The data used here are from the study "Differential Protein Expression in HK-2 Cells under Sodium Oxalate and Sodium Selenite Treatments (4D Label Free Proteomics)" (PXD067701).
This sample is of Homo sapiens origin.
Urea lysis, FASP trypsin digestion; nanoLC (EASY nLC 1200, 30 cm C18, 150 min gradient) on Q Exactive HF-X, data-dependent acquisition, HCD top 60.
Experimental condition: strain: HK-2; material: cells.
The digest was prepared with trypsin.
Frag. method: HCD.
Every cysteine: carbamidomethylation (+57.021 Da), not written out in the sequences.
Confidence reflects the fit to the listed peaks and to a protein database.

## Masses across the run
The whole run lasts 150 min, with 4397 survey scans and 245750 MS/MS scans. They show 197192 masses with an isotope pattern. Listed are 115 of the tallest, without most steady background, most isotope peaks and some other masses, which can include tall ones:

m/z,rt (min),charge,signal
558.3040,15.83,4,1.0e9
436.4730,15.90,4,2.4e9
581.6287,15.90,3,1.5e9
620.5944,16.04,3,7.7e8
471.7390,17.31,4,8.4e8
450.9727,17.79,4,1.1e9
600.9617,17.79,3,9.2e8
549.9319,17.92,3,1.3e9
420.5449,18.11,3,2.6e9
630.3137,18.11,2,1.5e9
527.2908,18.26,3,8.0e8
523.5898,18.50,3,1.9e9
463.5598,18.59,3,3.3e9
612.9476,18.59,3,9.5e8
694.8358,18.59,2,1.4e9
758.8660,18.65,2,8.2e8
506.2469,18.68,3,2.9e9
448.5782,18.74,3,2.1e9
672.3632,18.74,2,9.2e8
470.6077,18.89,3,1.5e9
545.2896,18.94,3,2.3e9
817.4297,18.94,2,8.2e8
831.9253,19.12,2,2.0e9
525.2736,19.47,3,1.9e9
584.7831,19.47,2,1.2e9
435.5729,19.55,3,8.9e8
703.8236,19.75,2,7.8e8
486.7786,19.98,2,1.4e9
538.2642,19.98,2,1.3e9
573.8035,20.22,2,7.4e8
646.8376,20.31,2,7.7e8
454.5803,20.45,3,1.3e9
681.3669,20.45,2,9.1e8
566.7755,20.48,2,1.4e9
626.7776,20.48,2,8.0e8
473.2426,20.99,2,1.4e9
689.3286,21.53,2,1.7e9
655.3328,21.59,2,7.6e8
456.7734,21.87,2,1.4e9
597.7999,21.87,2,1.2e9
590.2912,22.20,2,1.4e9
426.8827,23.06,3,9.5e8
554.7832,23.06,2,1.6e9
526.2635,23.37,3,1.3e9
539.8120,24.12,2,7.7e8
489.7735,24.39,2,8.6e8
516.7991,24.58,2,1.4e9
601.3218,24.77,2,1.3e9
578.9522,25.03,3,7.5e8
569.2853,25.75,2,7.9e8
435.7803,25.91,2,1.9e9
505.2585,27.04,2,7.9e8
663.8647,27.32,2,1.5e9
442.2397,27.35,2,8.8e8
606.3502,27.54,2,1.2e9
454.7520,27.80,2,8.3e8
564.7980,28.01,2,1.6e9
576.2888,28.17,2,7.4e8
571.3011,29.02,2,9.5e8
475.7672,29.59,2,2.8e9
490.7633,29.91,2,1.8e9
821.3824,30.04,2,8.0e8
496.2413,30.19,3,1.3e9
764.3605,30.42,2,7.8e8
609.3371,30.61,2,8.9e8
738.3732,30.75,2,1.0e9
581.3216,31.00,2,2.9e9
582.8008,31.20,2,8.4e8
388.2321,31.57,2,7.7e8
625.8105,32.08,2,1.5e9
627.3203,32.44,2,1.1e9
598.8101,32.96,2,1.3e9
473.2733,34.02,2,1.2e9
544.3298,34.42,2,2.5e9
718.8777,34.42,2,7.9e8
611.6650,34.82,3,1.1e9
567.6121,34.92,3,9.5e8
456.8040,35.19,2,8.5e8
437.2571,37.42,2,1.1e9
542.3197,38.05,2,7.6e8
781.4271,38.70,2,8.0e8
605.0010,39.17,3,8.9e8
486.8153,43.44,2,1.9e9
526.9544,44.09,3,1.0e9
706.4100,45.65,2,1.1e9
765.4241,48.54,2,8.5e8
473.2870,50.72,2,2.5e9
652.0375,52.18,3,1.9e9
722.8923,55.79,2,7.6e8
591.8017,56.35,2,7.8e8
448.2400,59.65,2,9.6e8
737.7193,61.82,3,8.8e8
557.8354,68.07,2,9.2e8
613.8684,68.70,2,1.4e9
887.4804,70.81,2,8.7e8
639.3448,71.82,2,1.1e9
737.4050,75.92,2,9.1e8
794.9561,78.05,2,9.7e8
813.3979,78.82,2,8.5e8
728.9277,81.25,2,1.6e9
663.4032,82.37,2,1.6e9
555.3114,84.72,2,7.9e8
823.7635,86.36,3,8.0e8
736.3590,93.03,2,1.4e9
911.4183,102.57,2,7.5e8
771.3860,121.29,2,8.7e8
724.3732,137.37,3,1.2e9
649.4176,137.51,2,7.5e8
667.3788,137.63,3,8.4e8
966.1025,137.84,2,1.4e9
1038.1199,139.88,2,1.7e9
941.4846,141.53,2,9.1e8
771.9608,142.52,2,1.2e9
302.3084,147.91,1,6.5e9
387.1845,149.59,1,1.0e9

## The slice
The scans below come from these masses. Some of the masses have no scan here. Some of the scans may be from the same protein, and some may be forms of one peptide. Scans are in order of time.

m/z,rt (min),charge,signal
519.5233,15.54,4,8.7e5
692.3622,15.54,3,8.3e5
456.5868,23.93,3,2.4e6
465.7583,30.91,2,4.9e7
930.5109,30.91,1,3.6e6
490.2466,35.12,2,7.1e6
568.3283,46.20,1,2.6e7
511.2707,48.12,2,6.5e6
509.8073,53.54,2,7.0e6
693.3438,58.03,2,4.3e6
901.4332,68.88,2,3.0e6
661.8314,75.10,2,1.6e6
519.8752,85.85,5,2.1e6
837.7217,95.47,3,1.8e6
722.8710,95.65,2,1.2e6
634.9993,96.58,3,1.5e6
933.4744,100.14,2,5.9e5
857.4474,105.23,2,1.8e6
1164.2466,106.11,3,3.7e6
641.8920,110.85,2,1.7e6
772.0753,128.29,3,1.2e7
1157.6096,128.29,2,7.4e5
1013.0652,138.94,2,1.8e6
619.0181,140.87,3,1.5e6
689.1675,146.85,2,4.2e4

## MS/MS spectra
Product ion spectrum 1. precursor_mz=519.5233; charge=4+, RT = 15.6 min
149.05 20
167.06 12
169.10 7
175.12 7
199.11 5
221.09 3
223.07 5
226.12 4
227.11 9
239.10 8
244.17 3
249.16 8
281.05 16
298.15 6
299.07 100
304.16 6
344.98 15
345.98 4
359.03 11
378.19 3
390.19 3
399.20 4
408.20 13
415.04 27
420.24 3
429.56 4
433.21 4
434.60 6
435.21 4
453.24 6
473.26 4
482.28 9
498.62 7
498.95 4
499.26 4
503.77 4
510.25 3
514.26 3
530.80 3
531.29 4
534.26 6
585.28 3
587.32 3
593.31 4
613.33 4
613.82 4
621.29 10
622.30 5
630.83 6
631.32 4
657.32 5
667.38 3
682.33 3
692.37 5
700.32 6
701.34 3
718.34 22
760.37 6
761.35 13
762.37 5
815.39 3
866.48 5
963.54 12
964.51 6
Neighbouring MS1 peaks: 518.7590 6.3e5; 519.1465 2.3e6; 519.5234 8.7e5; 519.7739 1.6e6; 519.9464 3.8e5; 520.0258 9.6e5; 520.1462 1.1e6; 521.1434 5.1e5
Fragment annotation:
175.12: y1 +R
304.16: y2 +E
433.21: y3 +E
534.26: y4 +T
621.29: y5 +S
718.34: y6 +P
815.39: y7 +P
408.20: y7^2+
593.31: y17^3+
169.10: b2 +AP
298.15: b3 +E
964.51: b9
531.29: b10^2+ +P
630.83: b13^2+ +GAA
453.24: b14^3+ +P
700.32: y6-18
399.20: y7-18^2+
435.21: y8-17^2+
226.12: int(PGA)
667.38: int(PPKTDK)
Leading candidate: APEPPKTDKPGAAPPSTEER - 0.99

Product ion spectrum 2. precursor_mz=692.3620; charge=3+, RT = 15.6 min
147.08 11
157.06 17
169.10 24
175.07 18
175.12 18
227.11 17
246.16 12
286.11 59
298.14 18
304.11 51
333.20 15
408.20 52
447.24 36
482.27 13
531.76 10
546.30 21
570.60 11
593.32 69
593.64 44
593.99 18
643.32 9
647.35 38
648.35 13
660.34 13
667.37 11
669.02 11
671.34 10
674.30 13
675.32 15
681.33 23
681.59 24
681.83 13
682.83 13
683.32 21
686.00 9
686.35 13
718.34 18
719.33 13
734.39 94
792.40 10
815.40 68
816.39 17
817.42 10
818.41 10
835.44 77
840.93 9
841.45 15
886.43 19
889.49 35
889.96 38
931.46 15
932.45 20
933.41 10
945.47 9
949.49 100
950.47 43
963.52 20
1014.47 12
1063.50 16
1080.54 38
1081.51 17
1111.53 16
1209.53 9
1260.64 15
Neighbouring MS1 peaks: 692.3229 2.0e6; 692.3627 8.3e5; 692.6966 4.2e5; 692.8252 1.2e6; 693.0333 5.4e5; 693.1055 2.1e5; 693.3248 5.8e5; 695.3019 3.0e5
Same neutral mass as scan 1, at another charge and at about the same time. Recurring here: that scan's b2, b3, y1, y6, y7 and y7^2+.
Fragment annotation:
175.12: y1 +R
718.34: y6
815.40: y7 +P
408.20: y7^2+
886.43: y8 +A
1014.47: y10 +GA
1111.53: y11 +P
792.40: y15^2+
840.93: y16^2+ +P
169.10: b2 +AP
298.14: b3 +E
1260.64: b13
945.47: y18-17^2+
818.41: b8-18
686.35: precursor-18^3+
Leading candidate: APEPPKTDKPGAAPPSTEER - 0.99

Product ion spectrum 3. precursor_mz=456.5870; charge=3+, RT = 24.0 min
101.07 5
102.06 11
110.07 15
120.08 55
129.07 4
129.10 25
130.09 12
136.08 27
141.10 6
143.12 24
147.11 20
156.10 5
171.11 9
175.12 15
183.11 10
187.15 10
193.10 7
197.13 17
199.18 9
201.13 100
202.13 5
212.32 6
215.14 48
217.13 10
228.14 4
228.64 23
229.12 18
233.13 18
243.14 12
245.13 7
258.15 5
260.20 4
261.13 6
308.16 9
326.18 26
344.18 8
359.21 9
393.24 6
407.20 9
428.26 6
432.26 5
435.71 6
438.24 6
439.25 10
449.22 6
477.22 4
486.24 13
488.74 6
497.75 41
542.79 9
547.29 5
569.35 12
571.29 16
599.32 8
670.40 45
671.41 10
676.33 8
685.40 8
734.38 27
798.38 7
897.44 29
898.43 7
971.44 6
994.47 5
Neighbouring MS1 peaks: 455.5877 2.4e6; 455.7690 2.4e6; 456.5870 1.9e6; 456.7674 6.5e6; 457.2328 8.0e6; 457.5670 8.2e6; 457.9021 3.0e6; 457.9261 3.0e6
Fragment annotation:
175.12: y1 +R
432.26: y4 +GTV
547.29: y5 +D
676.33: y6 +E
407.20: y7^2+ +H
435.71: y8^2+ +G
486.24: y9^2+ +T
542.79: y10^2+ +L
599.32: y11^2+ +L
171.11: b2 +GL
477.22: y9-18^2+
143.12: a2
102.06: imm E
110.07: imm H
Leading candidate: GLLLTGHEDGTVR - 0.90

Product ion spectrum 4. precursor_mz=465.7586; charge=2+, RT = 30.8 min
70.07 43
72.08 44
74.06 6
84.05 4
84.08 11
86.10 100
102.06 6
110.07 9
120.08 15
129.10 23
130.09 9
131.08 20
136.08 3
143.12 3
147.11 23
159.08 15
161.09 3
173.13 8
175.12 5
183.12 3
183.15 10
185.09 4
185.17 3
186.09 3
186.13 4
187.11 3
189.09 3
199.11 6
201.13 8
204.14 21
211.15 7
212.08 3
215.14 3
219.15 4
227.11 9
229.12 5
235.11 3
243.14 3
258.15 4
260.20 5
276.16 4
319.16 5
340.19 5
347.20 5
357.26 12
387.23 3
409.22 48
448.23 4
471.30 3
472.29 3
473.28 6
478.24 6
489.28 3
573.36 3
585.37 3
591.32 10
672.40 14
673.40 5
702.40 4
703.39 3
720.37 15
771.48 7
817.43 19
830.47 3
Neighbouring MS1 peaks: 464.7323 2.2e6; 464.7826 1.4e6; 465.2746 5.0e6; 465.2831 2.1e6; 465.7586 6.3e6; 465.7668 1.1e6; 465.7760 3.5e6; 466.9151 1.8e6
Fragment annotation:
147.11: y1 +K
276.16: y2 +E
347.20: y3 +A
478.24: y4 +M
591.32: y5 +L
720.37: y6 +E
817.43: y7 +P
409.22: y7^2+
211.15: b2 +LP
340.19: b3 +E
129.10: y1-18
130.09: y1-17
258.15: y2-18
183.15: a2
199.11: int(PE-28)
215.14: int(EL-28)
227.11: int(PE)
243.14: int(EL)
70.07: imm P
84.05: imm E-18
84.08: imm K-17
86.10: imm L/I
102.06: imm E
Leading candidate: LPELMAEK - 0.99

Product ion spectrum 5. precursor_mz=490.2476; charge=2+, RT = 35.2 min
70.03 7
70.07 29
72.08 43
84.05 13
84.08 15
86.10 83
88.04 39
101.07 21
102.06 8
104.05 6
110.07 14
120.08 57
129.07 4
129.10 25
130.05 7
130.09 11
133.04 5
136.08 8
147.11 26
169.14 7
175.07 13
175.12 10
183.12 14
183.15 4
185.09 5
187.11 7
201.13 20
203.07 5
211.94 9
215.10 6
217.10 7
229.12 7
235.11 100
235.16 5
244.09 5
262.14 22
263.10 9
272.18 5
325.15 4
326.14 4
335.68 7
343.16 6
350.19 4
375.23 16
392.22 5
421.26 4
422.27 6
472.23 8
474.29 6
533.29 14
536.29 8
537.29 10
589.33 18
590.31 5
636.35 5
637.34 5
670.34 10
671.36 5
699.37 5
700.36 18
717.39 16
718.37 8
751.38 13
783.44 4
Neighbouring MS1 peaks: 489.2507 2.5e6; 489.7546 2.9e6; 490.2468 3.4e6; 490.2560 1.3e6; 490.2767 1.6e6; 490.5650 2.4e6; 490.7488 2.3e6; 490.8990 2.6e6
Fragment annotation:
147.11: y1 +K
262.14: y2 +D
375.23: y3 +L
474.29: y4 +V
589.33: y5 +D
717.39: y6 +Q
263.10: b2 +DF
129.10: y1-18
130.09: y1-17
699.37: y6-18
700.36: y6-17
350.19: y6-18^2+
88.04: a1
235.11: a2
187.11: int(DV-28)
201.13: int(LD-28)
215.10: int(DV)
229.12: int(LD)
343.16: int(QDV)
72.08: imm V
84.05: imm Q-17
84.08: imm K-17
86.10: imm L/I
101.07: imm Q
120.08: imm F
Leading candidate: DFQDVLDK - 0.99

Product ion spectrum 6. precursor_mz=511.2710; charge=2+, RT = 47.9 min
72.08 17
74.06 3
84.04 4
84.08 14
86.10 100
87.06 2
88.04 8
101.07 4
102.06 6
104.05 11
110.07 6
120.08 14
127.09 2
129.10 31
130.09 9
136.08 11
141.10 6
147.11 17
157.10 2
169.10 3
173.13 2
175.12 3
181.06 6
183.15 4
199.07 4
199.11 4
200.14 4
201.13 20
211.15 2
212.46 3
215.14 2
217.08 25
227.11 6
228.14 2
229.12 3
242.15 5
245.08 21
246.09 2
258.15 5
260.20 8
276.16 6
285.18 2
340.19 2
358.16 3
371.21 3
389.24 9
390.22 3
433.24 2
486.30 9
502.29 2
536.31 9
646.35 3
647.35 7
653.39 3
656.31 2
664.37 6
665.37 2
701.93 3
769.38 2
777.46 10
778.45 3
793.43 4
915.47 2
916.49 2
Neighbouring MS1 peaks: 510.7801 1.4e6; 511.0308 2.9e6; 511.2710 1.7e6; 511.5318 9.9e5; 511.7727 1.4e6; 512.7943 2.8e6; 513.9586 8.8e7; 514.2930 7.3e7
Fragment annotation:
147.11: y1 +K
276.16: y2 +E
389.24: y3 +L
536.31: y4 +F
664.37: y5 +Q
777.46: y6 +L
245.08: b2 +DE
358.16: b3 +L
129.10: y1-18
130.09: y1-17
258.15: y2-18
646.35: y5-18
647.35: y5-17
88.04: a1
217.08: a2
84.04: imm E-18
84.08: imm K-17
86.10: imm L/I
101.07: imm Q
102.06: imm E
120.08: imm F
Leading candidate: DELQFLEK - 0.99

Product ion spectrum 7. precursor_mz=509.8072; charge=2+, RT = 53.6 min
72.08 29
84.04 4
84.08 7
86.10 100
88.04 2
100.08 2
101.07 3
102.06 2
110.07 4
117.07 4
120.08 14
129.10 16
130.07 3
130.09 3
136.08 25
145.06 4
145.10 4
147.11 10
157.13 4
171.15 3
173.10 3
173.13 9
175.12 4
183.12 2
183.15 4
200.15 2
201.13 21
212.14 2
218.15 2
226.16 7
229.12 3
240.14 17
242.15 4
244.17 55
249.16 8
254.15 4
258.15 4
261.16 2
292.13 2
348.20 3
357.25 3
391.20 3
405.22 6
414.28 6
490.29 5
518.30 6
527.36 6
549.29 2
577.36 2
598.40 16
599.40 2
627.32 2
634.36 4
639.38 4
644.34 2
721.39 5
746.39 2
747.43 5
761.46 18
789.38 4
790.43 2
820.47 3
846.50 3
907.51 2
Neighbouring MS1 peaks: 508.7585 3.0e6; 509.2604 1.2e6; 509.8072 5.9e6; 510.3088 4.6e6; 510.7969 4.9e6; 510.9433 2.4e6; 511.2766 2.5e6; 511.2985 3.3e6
Fragment annotation:
147.11: y1 +K
244.17: y2 +P
357.25: y3 +I
414.28: y4 +G
527.36: y5 +L
598.40: y6 +A
761.46: y7 +Y
145.06: b2 +GS
258.15: b3 +L
129.10: y1-18
130.09: y1-17
226.16: y2-18
240.14: b3-18
117.07: a2
173.13: int(SL-28)
183.12: int(SL-18)
201.13: int(SL)
242.15: int(ALG)
348.20: int(LYA)
405.22: int(YALG)
84.08: imm K-17
86.10: imm L/I
136.08: imm Y
Leading candidate: GSLYALGIPK - 0.99

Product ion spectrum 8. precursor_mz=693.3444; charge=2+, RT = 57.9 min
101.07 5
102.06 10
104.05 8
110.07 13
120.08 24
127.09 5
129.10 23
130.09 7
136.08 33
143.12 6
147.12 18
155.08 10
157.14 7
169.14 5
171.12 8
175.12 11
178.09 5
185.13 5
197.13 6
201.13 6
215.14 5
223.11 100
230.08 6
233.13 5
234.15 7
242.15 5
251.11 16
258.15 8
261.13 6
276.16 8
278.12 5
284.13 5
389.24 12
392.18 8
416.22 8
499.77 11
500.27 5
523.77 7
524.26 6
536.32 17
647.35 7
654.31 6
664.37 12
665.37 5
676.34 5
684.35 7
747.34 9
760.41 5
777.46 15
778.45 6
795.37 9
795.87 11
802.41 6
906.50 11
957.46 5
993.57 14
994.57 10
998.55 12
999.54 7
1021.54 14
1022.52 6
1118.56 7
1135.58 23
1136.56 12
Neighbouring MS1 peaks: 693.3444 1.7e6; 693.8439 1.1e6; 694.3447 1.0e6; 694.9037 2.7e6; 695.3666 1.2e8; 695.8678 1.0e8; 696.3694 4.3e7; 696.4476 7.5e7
Against scan 6, the neutral mass is about 364.15 Da heavier. Shared peaks include that scan's y1, y2, y3, y4, y5 and y6.
Fragment annotation:
147.12: y1 +K
276.16: y2 +E
389.24: y3 +L
536.32: y4 +F
664.37: y5 +Q
777.46: y6 +L
906.50: y7 +E
1021.54: y8 +D
1135.58: y9 +N
251.11: b2 +SY
129.10: y1-18
130.09: y1-17
258.15: y2-18
647.35: y5-17
1118.56: y9-17
223.11: a2
230.08: int(ND)
242.15: int(LQ)
278.12: int(YN)
101.07: imm Q
102.06: imm E
120.08: imm F
136.08: imm Y
Leading candidate: SYNDELQFLEK - 0.99

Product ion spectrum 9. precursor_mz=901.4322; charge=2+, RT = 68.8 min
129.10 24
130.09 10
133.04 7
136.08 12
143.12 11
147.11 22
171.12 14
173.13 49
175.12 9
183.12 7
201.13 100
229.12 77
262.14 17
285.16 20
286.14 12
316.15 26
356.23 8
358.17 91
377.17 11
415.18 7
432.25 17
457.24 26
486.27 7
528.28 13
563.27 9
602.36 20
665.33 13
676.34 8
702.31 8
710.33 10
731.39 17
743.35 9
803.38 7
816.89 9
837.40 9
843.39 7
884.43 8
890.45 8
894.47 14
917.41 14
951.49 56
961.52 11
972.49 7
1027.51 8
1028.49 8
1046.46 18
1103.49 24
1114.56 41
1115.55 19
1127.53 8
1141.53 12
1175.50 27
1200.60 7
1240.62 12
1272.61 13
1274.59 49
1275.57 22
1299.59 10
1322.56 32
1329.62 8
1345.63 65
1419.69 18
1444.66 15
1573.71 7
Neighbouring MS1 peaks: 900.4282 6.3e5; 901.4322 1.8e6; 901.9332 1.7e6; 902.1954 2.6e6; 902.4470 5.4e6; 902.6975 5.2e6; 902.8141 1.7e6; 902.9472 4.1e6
Fragment annotation:
147.11: y1 +K
432.25: y4 +DAV
602.36: y6 +GI
731.39: y7 +E
894.47: y8 +Y
951.49: y9 +G
1114.56: y10 +Y
1274.59: y11 +C
1345.63: y12 +A
229.12: b2 +DI
358.17: b3 +E
457.24: b4 +V
528.28: b5 +A
129.10: y1-18
130.09: y1-17
201.13: a2
143.12: int(VA-28)
171.12: int(VA)
286.14: int(GID)
133.04: imm C(cam)
136.08: imm Y
Leading candidate: DIEVACYGYEGIDAVK - 0.99

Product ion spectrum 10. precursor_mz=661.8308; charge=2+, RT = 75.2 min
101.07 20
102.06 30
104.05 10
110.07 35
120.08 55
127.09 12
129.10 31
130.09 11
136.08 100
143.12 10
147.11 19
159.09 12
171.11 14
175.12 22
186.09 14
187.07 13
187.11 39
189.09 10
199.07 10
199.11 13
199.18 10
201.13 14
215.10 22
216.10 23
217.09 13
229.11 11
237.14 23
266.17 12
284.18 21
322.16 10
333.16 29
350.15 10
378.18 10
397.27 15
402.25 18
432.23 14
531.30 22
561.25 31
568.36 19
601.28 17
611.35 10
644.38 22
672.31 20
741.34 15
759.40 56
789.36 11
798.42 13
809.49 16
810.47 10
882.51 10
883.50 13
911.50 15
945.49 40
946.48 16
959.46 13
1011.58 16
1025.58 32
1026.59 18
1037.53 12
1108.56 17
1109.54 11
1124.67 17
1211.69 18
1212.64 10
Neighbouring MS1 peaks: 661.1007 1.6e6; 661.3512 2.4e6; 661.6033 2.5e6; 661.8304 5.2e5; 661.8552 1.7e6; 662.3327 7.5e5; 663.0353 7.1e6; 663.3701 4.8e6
Fragment annotation:
175.12: y1 +R
402.25: y4 +GAV
531.30: y5 +E
644.38: y6 +I
759.40: y7 +D
945.49: y8 +W
1108.56: y9 +Y
215.10: b2 +DV
187.11: a2
102.06: imm E
136.08: imm Y
159.09: imm W
Leading candidate: DVYWDIEGAVR - 0.99

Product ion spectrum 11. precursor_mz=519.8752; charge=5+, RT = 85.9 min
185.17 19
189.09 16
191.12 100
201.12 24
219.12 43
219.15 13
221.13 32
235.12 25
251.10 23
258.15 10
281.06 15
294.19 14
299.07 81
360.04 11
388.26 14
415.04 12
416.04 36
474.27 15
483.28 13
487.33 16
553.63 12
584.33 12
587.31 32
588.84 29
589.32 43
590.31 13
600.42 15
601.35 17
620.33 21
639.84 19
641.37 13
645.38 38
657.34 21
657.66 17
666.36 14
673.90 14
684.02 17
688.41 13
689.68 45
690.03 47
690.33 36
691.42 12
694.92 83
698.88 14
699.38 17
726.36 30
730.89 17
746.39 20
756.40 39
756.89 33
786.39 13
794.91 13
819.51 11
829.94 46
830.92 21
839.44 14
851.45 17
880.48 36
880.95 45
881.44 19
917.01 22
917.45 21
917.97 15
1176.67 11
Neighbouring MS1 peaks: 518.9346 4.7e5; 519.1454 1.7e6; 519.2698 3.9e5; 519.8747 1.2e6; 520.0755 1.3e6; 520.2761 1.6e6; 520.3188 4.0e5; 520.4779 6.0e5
Fragment annotation:
474.27: y4
726.36: y6 +HD
839.44: y7 +I
666.36: y11^2+
794.91: y13^2+ +QE
851.45: y14^2+ +I
689.68: y17^3+ +PHM
746.39: y19^3+ +GL
258.15: b3 +AVS
657.34: y11-18^2+
786.39: y13-17^2+
Leading candidate: AVSTGLPHMIQELQNHIHDEGLR - 0.90

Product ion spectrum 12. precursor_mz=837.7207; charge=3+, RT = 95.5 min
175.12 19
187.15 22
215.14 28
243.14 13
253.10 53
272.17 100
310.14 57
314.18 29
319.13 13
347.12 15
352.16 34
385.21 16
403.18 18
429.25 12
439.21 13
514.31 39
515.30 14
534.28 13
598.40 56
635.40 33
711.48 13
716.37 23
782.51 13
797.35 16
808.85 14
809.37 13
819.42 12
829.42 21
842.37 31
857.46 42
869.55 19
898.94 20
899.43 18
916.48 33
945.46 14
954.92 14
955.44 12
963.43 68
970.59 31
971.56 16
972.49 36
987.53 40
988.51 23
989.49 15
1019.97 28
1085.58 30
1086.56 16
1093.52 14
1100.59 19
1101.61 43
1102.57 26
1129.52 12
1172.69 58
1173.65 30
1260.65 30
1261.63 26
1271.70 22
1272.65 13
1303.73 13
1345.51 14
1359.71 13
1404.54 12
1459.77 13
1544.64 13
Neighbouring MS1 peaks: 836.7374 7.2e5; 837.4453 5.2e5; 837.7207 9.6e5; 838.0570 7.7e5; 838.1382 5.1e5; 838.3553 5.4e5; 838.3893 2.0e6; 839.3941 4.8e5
Fragment annotation:
310.14: y2 +YQ
253.10: b2 +DH
352.16: b3 +V
1129.52: b10
842.37: b15^2+
963.43: b17^2+ +LE
1019.97: b18^2+ +L
534.28: b5-18
954.92: b17-17^2+
Leading candidate: DHVSLGDYEIHDGMNLELYYQ - 0.90

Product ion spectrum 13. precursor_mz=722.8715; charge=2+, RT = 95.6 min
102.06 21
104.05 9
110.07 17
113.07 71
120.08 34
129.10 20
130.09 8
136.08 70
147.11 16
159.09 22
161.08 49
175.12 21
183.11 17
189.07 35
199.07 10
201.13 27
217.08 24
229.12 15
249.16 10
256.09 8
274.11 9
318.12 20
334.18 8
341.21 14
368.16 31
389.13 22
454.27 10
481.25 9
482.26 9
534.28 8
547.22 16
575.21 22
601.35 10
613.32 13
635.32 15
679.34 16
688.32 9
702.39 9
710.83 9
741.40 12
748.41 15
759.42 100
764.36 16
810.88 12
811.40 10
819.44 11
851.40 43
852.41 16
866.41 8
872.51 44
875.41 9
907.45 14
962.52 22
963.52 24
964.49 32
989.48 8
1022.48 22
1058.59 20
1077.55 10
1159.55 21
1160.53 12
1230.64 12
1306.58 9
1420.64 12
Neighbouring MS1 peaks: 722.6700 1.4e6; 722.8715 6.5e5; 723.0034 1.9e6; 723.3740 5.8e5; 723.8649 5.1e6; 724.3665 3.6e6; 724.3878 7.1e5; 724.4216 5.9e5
Fragment annotation:
175.12: y1 +R
764.36: y6
851.40: y7 +S
964.49: y8 +I
368.16: b3 +GFY
481.25: b4 +L
102.06: imm E
120.08: imm F
136.08: imm Y
Leading candidate: GFYLISPSEFER - 0.75; something unlisted - 0.25

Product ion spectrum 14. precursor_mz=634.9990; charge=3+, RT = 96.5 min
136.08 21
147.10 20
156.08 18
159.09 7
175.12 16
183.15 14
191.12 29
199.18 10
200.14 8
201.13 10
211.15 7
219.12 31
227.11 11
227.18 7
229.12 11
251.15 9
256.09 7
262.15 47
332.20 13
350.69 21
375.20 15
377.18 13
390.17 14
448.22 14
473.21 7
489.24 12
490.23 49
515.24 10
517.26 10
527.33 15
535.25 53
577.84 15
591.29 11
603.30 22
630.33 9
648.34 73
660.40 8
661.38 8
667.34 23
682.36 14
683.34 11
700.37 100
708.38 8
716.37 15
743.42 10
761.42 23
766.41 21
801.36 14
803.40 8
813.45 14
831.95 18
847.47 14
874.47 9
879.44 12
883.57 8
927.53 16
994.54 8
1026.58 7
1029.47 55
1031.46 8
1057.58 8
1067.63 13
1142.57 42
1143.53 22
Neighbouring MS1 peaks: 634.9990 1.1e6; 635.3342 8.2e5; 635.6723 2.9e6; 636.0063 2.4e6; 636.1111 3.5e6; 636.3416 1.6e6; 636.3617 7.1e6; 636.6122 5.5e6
Fragment annotation:
175.12: y1 +R
262.15: y2 +S
377.18: y3 +D
448.22: y4 +A
535.25: y5 +S
648.34: y6 +L
761.42: y7 +I
801.36: b7
1029.47: b9 +LD
515.24: b9^2+
1142.57: b10 +L
630.33: y6-18
743.42: y7-18
Leading candidate: SVHFQDSLDLILSADSR - 0.99

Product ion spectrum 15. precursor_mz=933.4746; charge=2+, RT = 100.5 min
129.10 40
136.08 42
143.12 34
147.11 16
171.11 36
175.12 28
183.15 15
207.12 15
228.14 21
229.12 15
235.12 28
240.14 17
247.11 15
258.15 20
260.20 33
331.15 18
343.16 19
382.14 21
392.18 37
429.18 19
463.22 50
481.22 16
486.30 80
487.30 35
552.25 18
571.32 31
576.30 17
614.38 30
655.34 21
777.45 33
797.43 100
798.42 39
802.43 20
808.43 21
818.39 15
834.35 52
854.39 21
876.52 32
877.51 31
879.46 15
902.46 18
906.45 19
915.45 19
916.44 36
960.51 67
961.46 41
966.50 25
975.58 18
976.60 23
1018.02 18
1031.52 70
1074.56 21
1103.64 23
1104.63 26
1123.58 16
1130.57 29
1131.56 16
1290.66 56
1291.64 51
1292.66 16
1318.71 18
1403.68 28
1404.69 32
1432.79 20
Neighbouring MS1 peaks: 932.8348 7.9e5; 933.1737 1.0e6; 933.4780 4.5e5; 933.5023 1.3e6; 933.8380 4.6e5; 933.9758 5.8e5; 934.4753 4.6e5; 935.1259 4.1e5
Fragment annotation:
175.12: y1 +R
571.32: y5
797.43: y7 +PE
1031.52: y9 +AY
1130.57: y10 +V
1403.68: y12 +LC
229.12: b2 +DI
392.18: b3 +Y
463.22: b4 +A
576.30: b5 +L
906.45: b8 +CVA
331.15: int(CVA)
136.08: imm Y
1404.69: y12 isotope
Leading candidate: DIYALCVAYPEPLGER - 0.99

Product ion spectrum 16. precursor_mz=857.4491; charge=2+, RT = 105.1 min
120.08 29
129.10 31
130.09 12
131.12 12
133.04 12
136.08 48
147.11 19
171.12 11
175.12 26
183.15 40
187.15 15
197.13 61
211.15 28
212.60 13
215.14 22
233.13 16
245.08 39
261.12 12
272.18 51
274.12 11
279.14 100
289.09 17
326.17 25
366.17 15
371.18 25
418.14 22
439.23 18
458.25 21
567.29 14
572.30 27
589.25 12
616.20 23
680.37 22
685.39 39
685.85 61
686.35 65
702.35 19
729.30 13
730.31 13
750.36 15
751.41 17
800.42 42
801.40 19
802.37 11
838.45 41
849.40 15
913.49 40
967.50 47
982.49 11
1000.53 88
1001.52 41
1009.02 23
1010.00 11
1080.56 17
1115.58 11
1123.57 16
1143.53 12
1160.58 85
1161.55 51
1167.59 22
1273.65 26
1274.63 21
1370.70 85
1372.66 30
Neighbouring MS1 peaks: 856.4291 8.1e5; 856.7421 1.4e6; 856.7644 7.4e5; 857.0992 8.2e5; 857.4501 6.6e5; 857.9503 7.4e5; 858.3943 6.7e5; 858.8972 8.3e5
Fragment annotation:
175.12: y1 +R
272.18: y2 +P
458.25: y3 +W
572.30: y4 +N
685.39: y5 +I
800.42: y6 +D
913.49: y7 +L
1000.53: y8 +S
1160.58: y9 +C
1273.65: y10 +L
1370.70: y11 +P
685.85: y11^2+
750.36: y12^2+ +E
215.14: b2 +IT
801.40: b7
982.49: y8-18
1143.53: y9-17
197.13: b2-18
326.17: b3-18
187.15: a2
371.18: int(PLC)
133.04: imm C(cam)
686.35: y11^2+ isotope
Leading candidate: ITEPLCSLDINWPR - 0.99

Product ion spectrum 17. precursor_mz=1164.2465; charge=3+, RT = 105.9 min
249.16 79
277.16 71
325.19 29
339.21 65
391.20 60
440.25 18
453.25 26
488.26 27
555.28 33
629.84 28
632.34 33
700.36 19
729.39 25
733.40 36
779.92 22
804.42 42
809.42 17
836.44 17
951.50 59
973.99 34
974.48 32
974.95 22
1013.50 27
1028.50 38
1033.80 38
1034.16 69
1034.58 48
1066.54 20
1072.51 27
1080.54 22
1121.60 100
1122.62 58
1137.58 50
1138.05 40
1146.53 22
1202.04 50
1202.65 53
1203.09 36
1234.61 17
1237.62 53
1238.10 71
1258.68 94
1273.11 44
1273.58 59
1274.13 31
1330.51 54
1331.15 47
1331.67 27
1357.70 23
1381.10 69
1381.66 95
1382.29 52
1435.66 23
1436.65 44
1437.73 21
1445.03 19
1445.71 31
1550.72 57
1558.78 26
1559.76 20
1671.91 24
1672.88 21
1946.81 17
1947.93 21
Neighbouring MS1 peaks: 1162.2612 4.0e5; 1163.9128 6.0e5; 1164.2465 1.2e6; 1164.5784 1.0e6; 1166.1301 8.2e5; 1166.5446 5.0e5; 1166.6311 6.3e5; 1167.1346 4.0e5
Fragment annotation:
632.34: y6
733.40: y7 +T
804.42: y8 +A
951.50: y9 +F
1121.60: y11 +GL
1258.68: y12 +H
629.84: y12^2+
1357.70: y13 +V
1558.78: y15 +NS
779.92: y15^2+
1671.91: y16 +I
836.44: y16^2+
973.99: y18^2+ +CD
1080.54: y20^2+ +NV
1137.58: y21^2+ +N
1237.62: y23^2+ +AE
1273.11: y24^2+ +A
277.16: b2 +YL
391.20: b3 +N
488.26: b4 +P
729.39: b6 +LQ
1436.65: y27-17^2+
249.16: a2
325.19: int(LNP)
339.21: int(PLQ)
440.25: int(PLQT)
453.25: int(NPLQ)
555.28: int(PLQTD)
Leading candidate: YLNPLQTDAAENNVCDINSVHGLFATGTIEGR isolated at M+1 - 0.45; YLNPLQTDAAEN[Deamidated]NVCDINSVHGLFATGTIEGR - 0.35; YLNPLQTDAAENN[Deamidated]VCDINSVHGLFATGTIEGR - 0.05; something unlisted - 0.15

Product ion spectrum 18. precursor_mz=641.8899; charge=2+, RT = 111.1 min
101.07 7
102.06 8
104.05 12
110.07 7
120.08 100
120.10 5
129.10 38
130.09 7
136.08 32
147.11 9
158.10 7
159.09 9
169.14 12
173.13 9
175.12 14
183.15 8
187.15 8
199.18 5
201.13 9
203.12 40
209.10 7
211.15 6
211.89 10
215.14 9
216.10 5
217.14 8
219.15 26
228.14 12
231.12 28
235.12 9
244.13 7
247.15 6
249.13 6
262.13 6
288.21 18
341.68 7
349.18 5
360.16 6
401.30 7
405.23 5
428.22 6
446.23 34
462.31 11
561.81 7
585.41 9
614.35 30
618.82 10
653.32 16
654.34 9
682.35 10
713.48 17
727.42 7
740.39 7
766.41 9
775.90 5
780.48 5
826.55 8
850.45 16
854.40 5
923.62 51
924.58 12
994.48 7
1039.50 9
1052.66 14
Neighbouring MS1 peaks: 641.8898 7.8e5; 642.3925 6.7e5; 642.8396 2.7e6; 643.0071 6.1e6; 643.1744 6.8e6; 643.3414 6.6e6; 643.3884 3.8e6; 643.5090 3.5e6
Fragment annotation:
175.12: y1 +R
288.21: y2 +I
401.30: y3 +L
585.41: y5 +AI
713.48: y6 +Q
826.55: y7 +L
923.62: y8 +P
462.31: y8^2+
1052.66: y9 +E
231.12: b2 +MV
360.16: b3 +E
203.12: a2
101.07: imm Q
102.06: imm E
104.05: imm M
Leading candidate: MVEPLQAILIR - 0.99

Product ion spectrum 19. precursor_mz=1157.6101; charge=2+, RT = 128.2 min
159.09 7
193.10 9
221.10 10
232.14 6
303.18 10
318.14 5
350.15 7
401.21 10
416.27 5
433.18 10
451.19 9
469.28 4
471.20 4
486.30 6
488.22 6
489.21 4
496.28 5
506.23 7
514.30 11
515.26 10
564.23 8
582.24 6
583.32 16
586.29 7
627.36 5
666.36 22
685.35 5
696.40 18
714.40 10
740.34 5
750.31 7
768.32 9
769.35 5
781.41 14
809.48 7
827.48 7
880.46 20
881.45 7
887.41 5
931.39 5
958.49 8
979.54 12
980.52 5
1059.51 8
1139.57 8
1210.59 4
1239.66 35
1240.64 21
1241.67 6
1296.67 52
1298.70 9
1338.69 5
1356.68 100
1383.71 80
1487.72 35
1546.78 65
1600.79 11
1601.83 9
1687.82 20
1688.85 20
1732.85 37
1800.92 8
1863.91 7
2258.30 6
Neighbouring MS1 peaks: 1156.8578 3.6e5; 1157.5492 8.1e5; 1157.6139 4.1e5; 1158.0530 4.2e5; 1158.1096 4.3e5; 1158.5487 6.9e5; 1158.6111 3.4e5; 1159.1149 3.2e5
Fragment annotation:
586.29: y5
685.35: y6 +V
1059.51: y10
1356.68: y13 +PSL
1487.72: y14 +M
1600.79: y15 +L
1687.82: y16 +S
1800.92: y17 +L
401.21: b4
514.30: b5 +L
627.36: b6 +L
714.40: b7 +S
827.48: b8 +L
496.28: b5-18
696.40: b7-18
809.48: b8-18
Leading candidate: LATDLLSLMPSLTSGEVAHCAK - 0.90

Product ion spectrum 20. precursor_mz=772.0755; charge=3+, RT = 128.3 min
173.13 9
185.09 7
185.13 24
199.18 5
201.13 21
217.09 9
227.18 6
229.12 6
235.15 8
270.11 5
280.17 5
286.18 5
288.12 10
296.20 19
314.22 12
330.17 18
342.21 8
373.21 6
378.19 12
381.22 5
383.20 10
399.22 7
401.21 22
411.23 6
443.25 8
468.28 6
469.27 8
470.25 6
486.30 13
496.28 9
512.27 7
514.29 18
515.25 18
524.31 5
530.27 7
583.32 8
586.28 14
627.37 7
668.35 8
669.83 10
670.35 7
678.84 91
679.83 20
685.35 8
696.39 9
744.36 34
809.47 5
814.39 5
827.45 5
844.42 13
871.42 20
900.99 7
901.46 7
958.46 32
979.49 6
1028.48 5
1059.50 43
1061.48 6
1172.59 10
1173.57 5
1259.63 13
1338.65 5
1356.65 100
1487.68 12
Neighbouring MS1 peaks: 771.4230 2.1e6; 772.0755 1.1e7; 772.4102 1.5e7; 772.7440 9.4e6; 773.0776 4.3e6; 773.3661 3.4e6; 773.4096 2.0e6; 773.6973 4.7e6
The same neutral mass as scan 19, in a different charge state and at about the same time. Shared peaks include scan 19's b4, b5, b6, y5, y6, y10 and y13.
Fragment annotation:
378.19: y3 +CAK
515.25: y4 +H
586.28: y5 +A
685.35: y6 +V
814.39: y7 +E
871.42: y8 +G
958.46: y9 +S
1059.50: y10 +T
1172.59: y11 +L
1259.63: y12 +S
1356.65: y13 +P
678.84: y13^2+
744.36: y14^2+ +M
844.42: y16^2+ +SL
185.13: b2 +LA
286.18: b3 +T
401.21: b4 +D
514.29: b5 +L
627.37: b6 +L
201.13: y2-17
1338.65: y13-18
669.83: y13-18^2+
383.20: b4-18
496.28: b5-18
696.39: b7-18
809.47: b8-18
373.21: a4
486.30: a5
185.09: int(PS)
199.18: int(LL-28)
217.09: int(TD)
227.18: int(LL)
270.11: int(ATD-18)
288.12: int(ATD)
330.17: int(TDL)
342.21: int(DLL)
Leading candidate: LATDLLSLMPSLTSGEVAHCAK - 0.99

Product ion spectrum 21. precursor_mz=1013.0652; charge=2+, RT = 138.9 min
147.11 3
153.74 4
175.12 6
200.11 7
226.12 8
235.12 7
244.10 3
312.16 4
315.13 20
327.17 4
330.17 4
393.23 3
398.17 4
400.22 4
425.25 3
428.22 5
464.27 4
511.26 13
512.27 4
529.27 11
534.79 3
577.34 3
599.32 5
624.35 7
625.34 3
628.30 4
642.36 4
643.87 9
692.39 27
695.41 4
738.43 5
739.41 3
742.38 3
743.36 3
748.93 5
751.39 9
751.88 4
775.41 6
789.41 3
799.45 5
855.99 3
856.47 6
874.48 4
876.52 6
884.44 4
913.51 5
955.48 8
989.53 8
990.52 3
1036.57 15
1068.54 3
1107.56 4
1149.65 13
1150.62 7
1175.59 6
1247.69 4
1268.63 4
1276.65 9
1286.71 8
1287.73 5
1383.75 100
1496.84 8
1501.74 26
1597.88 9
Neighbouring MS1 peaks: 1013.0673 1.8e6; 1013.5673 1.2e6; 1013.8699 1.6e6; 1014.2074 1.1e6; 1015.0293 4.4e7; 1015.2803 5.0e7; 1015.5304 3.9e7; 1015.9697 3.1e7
Fragment annotation:
175.12: y1 +R
393.23: y3 +FA
464.27: y4 +A
577.34: y5 +L
876.52: y8 +SVL
1036.57: y9 +C
1149.65: y10 +L
1286.71: y11 +H
643.87: y11^2+
1383.75: y12 +P
692.39: y12^2+
1496.84: y13 +L
748.93: y13^2+
1597.88: y14 +T
799.45: y14^2+
855.99: y15^2+ +I
913.51: y16^2+ +D
200.11: b2 +AQ
315.13: b3 +D
428.22: b4 +I
529.27: b5 +T
642.36: b6 +L
739.41: b7 +P
989.53: b9 +HL
511.26: b5-18
624.35: b6-18
400.22: a4
235.12: int(PH)
244.10: int(QD)
Leading candidate: AQDITLPHLCSVLLAFAR - 0.99

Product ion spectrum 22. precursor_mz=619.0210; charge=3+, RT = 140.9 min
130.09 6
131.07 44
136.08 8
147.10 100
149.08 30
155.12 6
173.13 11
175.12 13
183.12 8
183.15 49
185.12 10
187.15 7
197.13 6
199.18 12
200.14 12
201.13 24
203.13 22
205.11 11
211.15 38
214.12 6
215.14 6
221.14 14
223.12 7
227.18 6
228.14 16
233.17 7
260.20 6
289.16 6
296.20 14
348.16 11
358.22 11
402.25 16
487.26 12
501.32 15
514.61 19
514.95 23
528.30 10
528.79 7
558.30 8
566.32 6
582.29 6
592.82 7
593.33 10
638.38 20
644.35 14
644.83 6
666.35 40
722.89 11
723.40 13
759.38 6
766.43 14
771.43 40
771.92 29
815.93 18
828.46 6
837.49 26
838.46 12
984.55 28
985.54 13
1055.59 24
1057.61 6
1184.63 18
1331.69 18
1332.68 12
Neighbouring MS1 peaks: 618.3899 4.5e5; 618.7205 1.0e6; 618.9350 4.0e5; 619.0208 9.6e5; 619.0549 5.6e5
Fragment annotation:
175.12: y1 +R
289.16: y2 +N
402.25: y3 +L
501.32: y4 +V
638.38: y5 +H
766.43: y6 +Q
837.49: y7 +A
984.55: y8 +F
1055.59: y9 +A
528.30: y9^2+
1184.63: y10 +E
592.82: y10^2+
1331.69: y11 +F
666.35: y11^2+
722.89: y12^2+ +L
771.43: y13^2+ +P
514.61: y13^3+
201.13: b2 +LS
183.12: b2-18
296.20: b3-18
173.13: a2
348.16: int(FEA)
487.26: int(PLFE)
558.30: int(PLFEA)
514.95: y13^3+ isotope
723.40: y12^2+ isotope
Leading candidate: LSLPLFEAFAQHVLNR - 0.99

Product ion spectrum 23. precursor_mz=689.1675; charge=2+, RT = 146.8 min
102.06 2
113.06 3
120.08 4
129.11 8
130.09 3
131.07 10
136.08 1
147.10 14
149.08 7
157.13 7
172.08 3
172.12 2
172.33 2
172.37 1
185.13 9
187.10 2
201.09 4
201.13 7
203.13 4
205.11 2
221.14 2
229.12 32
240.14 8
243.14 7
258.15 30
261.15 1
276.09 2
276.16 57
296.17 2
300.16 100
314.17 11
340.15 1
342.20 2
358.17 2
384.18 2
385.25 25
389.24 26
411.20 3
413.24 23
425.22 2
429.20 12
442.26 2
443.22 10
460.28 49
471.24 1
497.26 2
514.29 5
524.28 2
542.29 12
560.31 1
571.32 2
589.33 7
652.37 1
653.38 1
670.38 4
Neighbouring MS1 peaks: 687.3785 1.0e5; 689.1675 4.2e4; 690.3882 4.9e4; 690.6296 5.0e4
Fragment annotation: no ion series assigned
Leading candidate: no confident match

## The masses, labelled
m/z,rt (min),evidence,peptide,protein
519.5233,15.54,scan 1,APEPPKTDKPGAAPPSTEER,MED12
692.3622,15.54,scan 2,APEPPKTDKPGAAPPSTEER,MED12
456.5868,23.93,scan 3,GLLLTGHEDGTVR,LLGL1
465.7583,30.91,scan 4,LPELMAEK,KHDRBS1 (or a close relative)
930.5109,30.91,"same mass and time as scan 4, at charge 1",LPELMAEK,KHDRBS1 (or a close relative)
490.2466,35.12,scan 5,DFQDVLDK,RTCB
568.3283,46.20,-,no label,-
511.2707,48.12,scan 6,DELQFLEK,RTCB
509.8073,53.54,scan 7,GSLYALGIPK,TBRG4
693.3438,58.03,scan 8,SYNDELQFLEK,RTCB
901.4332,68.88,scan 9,DIEVACYGYEGIDAVK,EIF2S1
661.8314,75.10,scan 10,DVYWDIEGAVR,PIGS
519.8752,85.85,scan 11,AVSTGLPHMIQELQNHIHDEGLR,CUL2
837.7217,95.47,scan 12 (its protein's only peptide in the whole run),DHVSLGDYEIHDGMNLELYYQ,UBL5 (rests on one peptide)
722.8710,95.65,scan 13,GFYLISPSEFER (uncertain),"LLGL1 (or a close relative), if the peptide is right"
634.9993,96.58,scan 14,SVHFQDSLDLILSADSR,NOL10
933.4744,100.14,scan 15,DIYALCVAYPEPLGER,CUL2
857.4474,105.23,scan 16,ITEPLCSLDINWPR,LLGL1
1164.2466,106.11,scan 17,YLNPLQTDAAENNVCDINSVHGLFATGTIEGR isolated at M+1 (modification uncertain),NOL10
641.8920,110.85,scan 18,MVEPLQAILIR,CUL2
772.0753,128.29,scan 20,LATDLLSLMPSLTSGEVAHCAK,TBRG4
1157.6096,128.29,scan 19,LATDLLSLMPSLTSGEVAHCAK,TBRG4
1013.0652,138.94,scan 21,AQDITLPHLCSVLLAFAR,TBRG4
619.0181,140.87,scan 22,LSLPLFEAFAQHVLNR,TBRG4
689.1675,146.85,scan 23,no label,-

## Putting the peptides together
- Scans 3 and 16: 2 peptides of Lethal(2) giant larvae protein homolog 1 (LLGL1, Q15334). These scans cover residues 446-458 and 942-955 of its 1064 residues. Scan 13 may belong here too.
- Scans 5, 6 and 8: 3 peptides of RNA-splicing ligase RtcB homolog (RTCB, Q9Y3I0). These scans cover residues 4-14 and 444-451 of its 505 residues.
- Scans 7, 19, 20, 21 and 22: 4 peptides of FAST kinase domain-containing protein 4 (TBRG4, Q969Z0). These scans cover residues 151-160, 316-337 and 345-378 of its 631 residues.
- Scans 11, 15 and 18: 3 peptides of Cullin-2 (CUL2, Q13617). These scans cover residues 41-56, 151-161 and 303-325 of its 745 residues.
- Scans 14 and 17: 2 peptides of Nucleolar protein 10 (NOL10, Q9BSC4). These scans cover residues 168-199 and 277-293 of its 688 residues.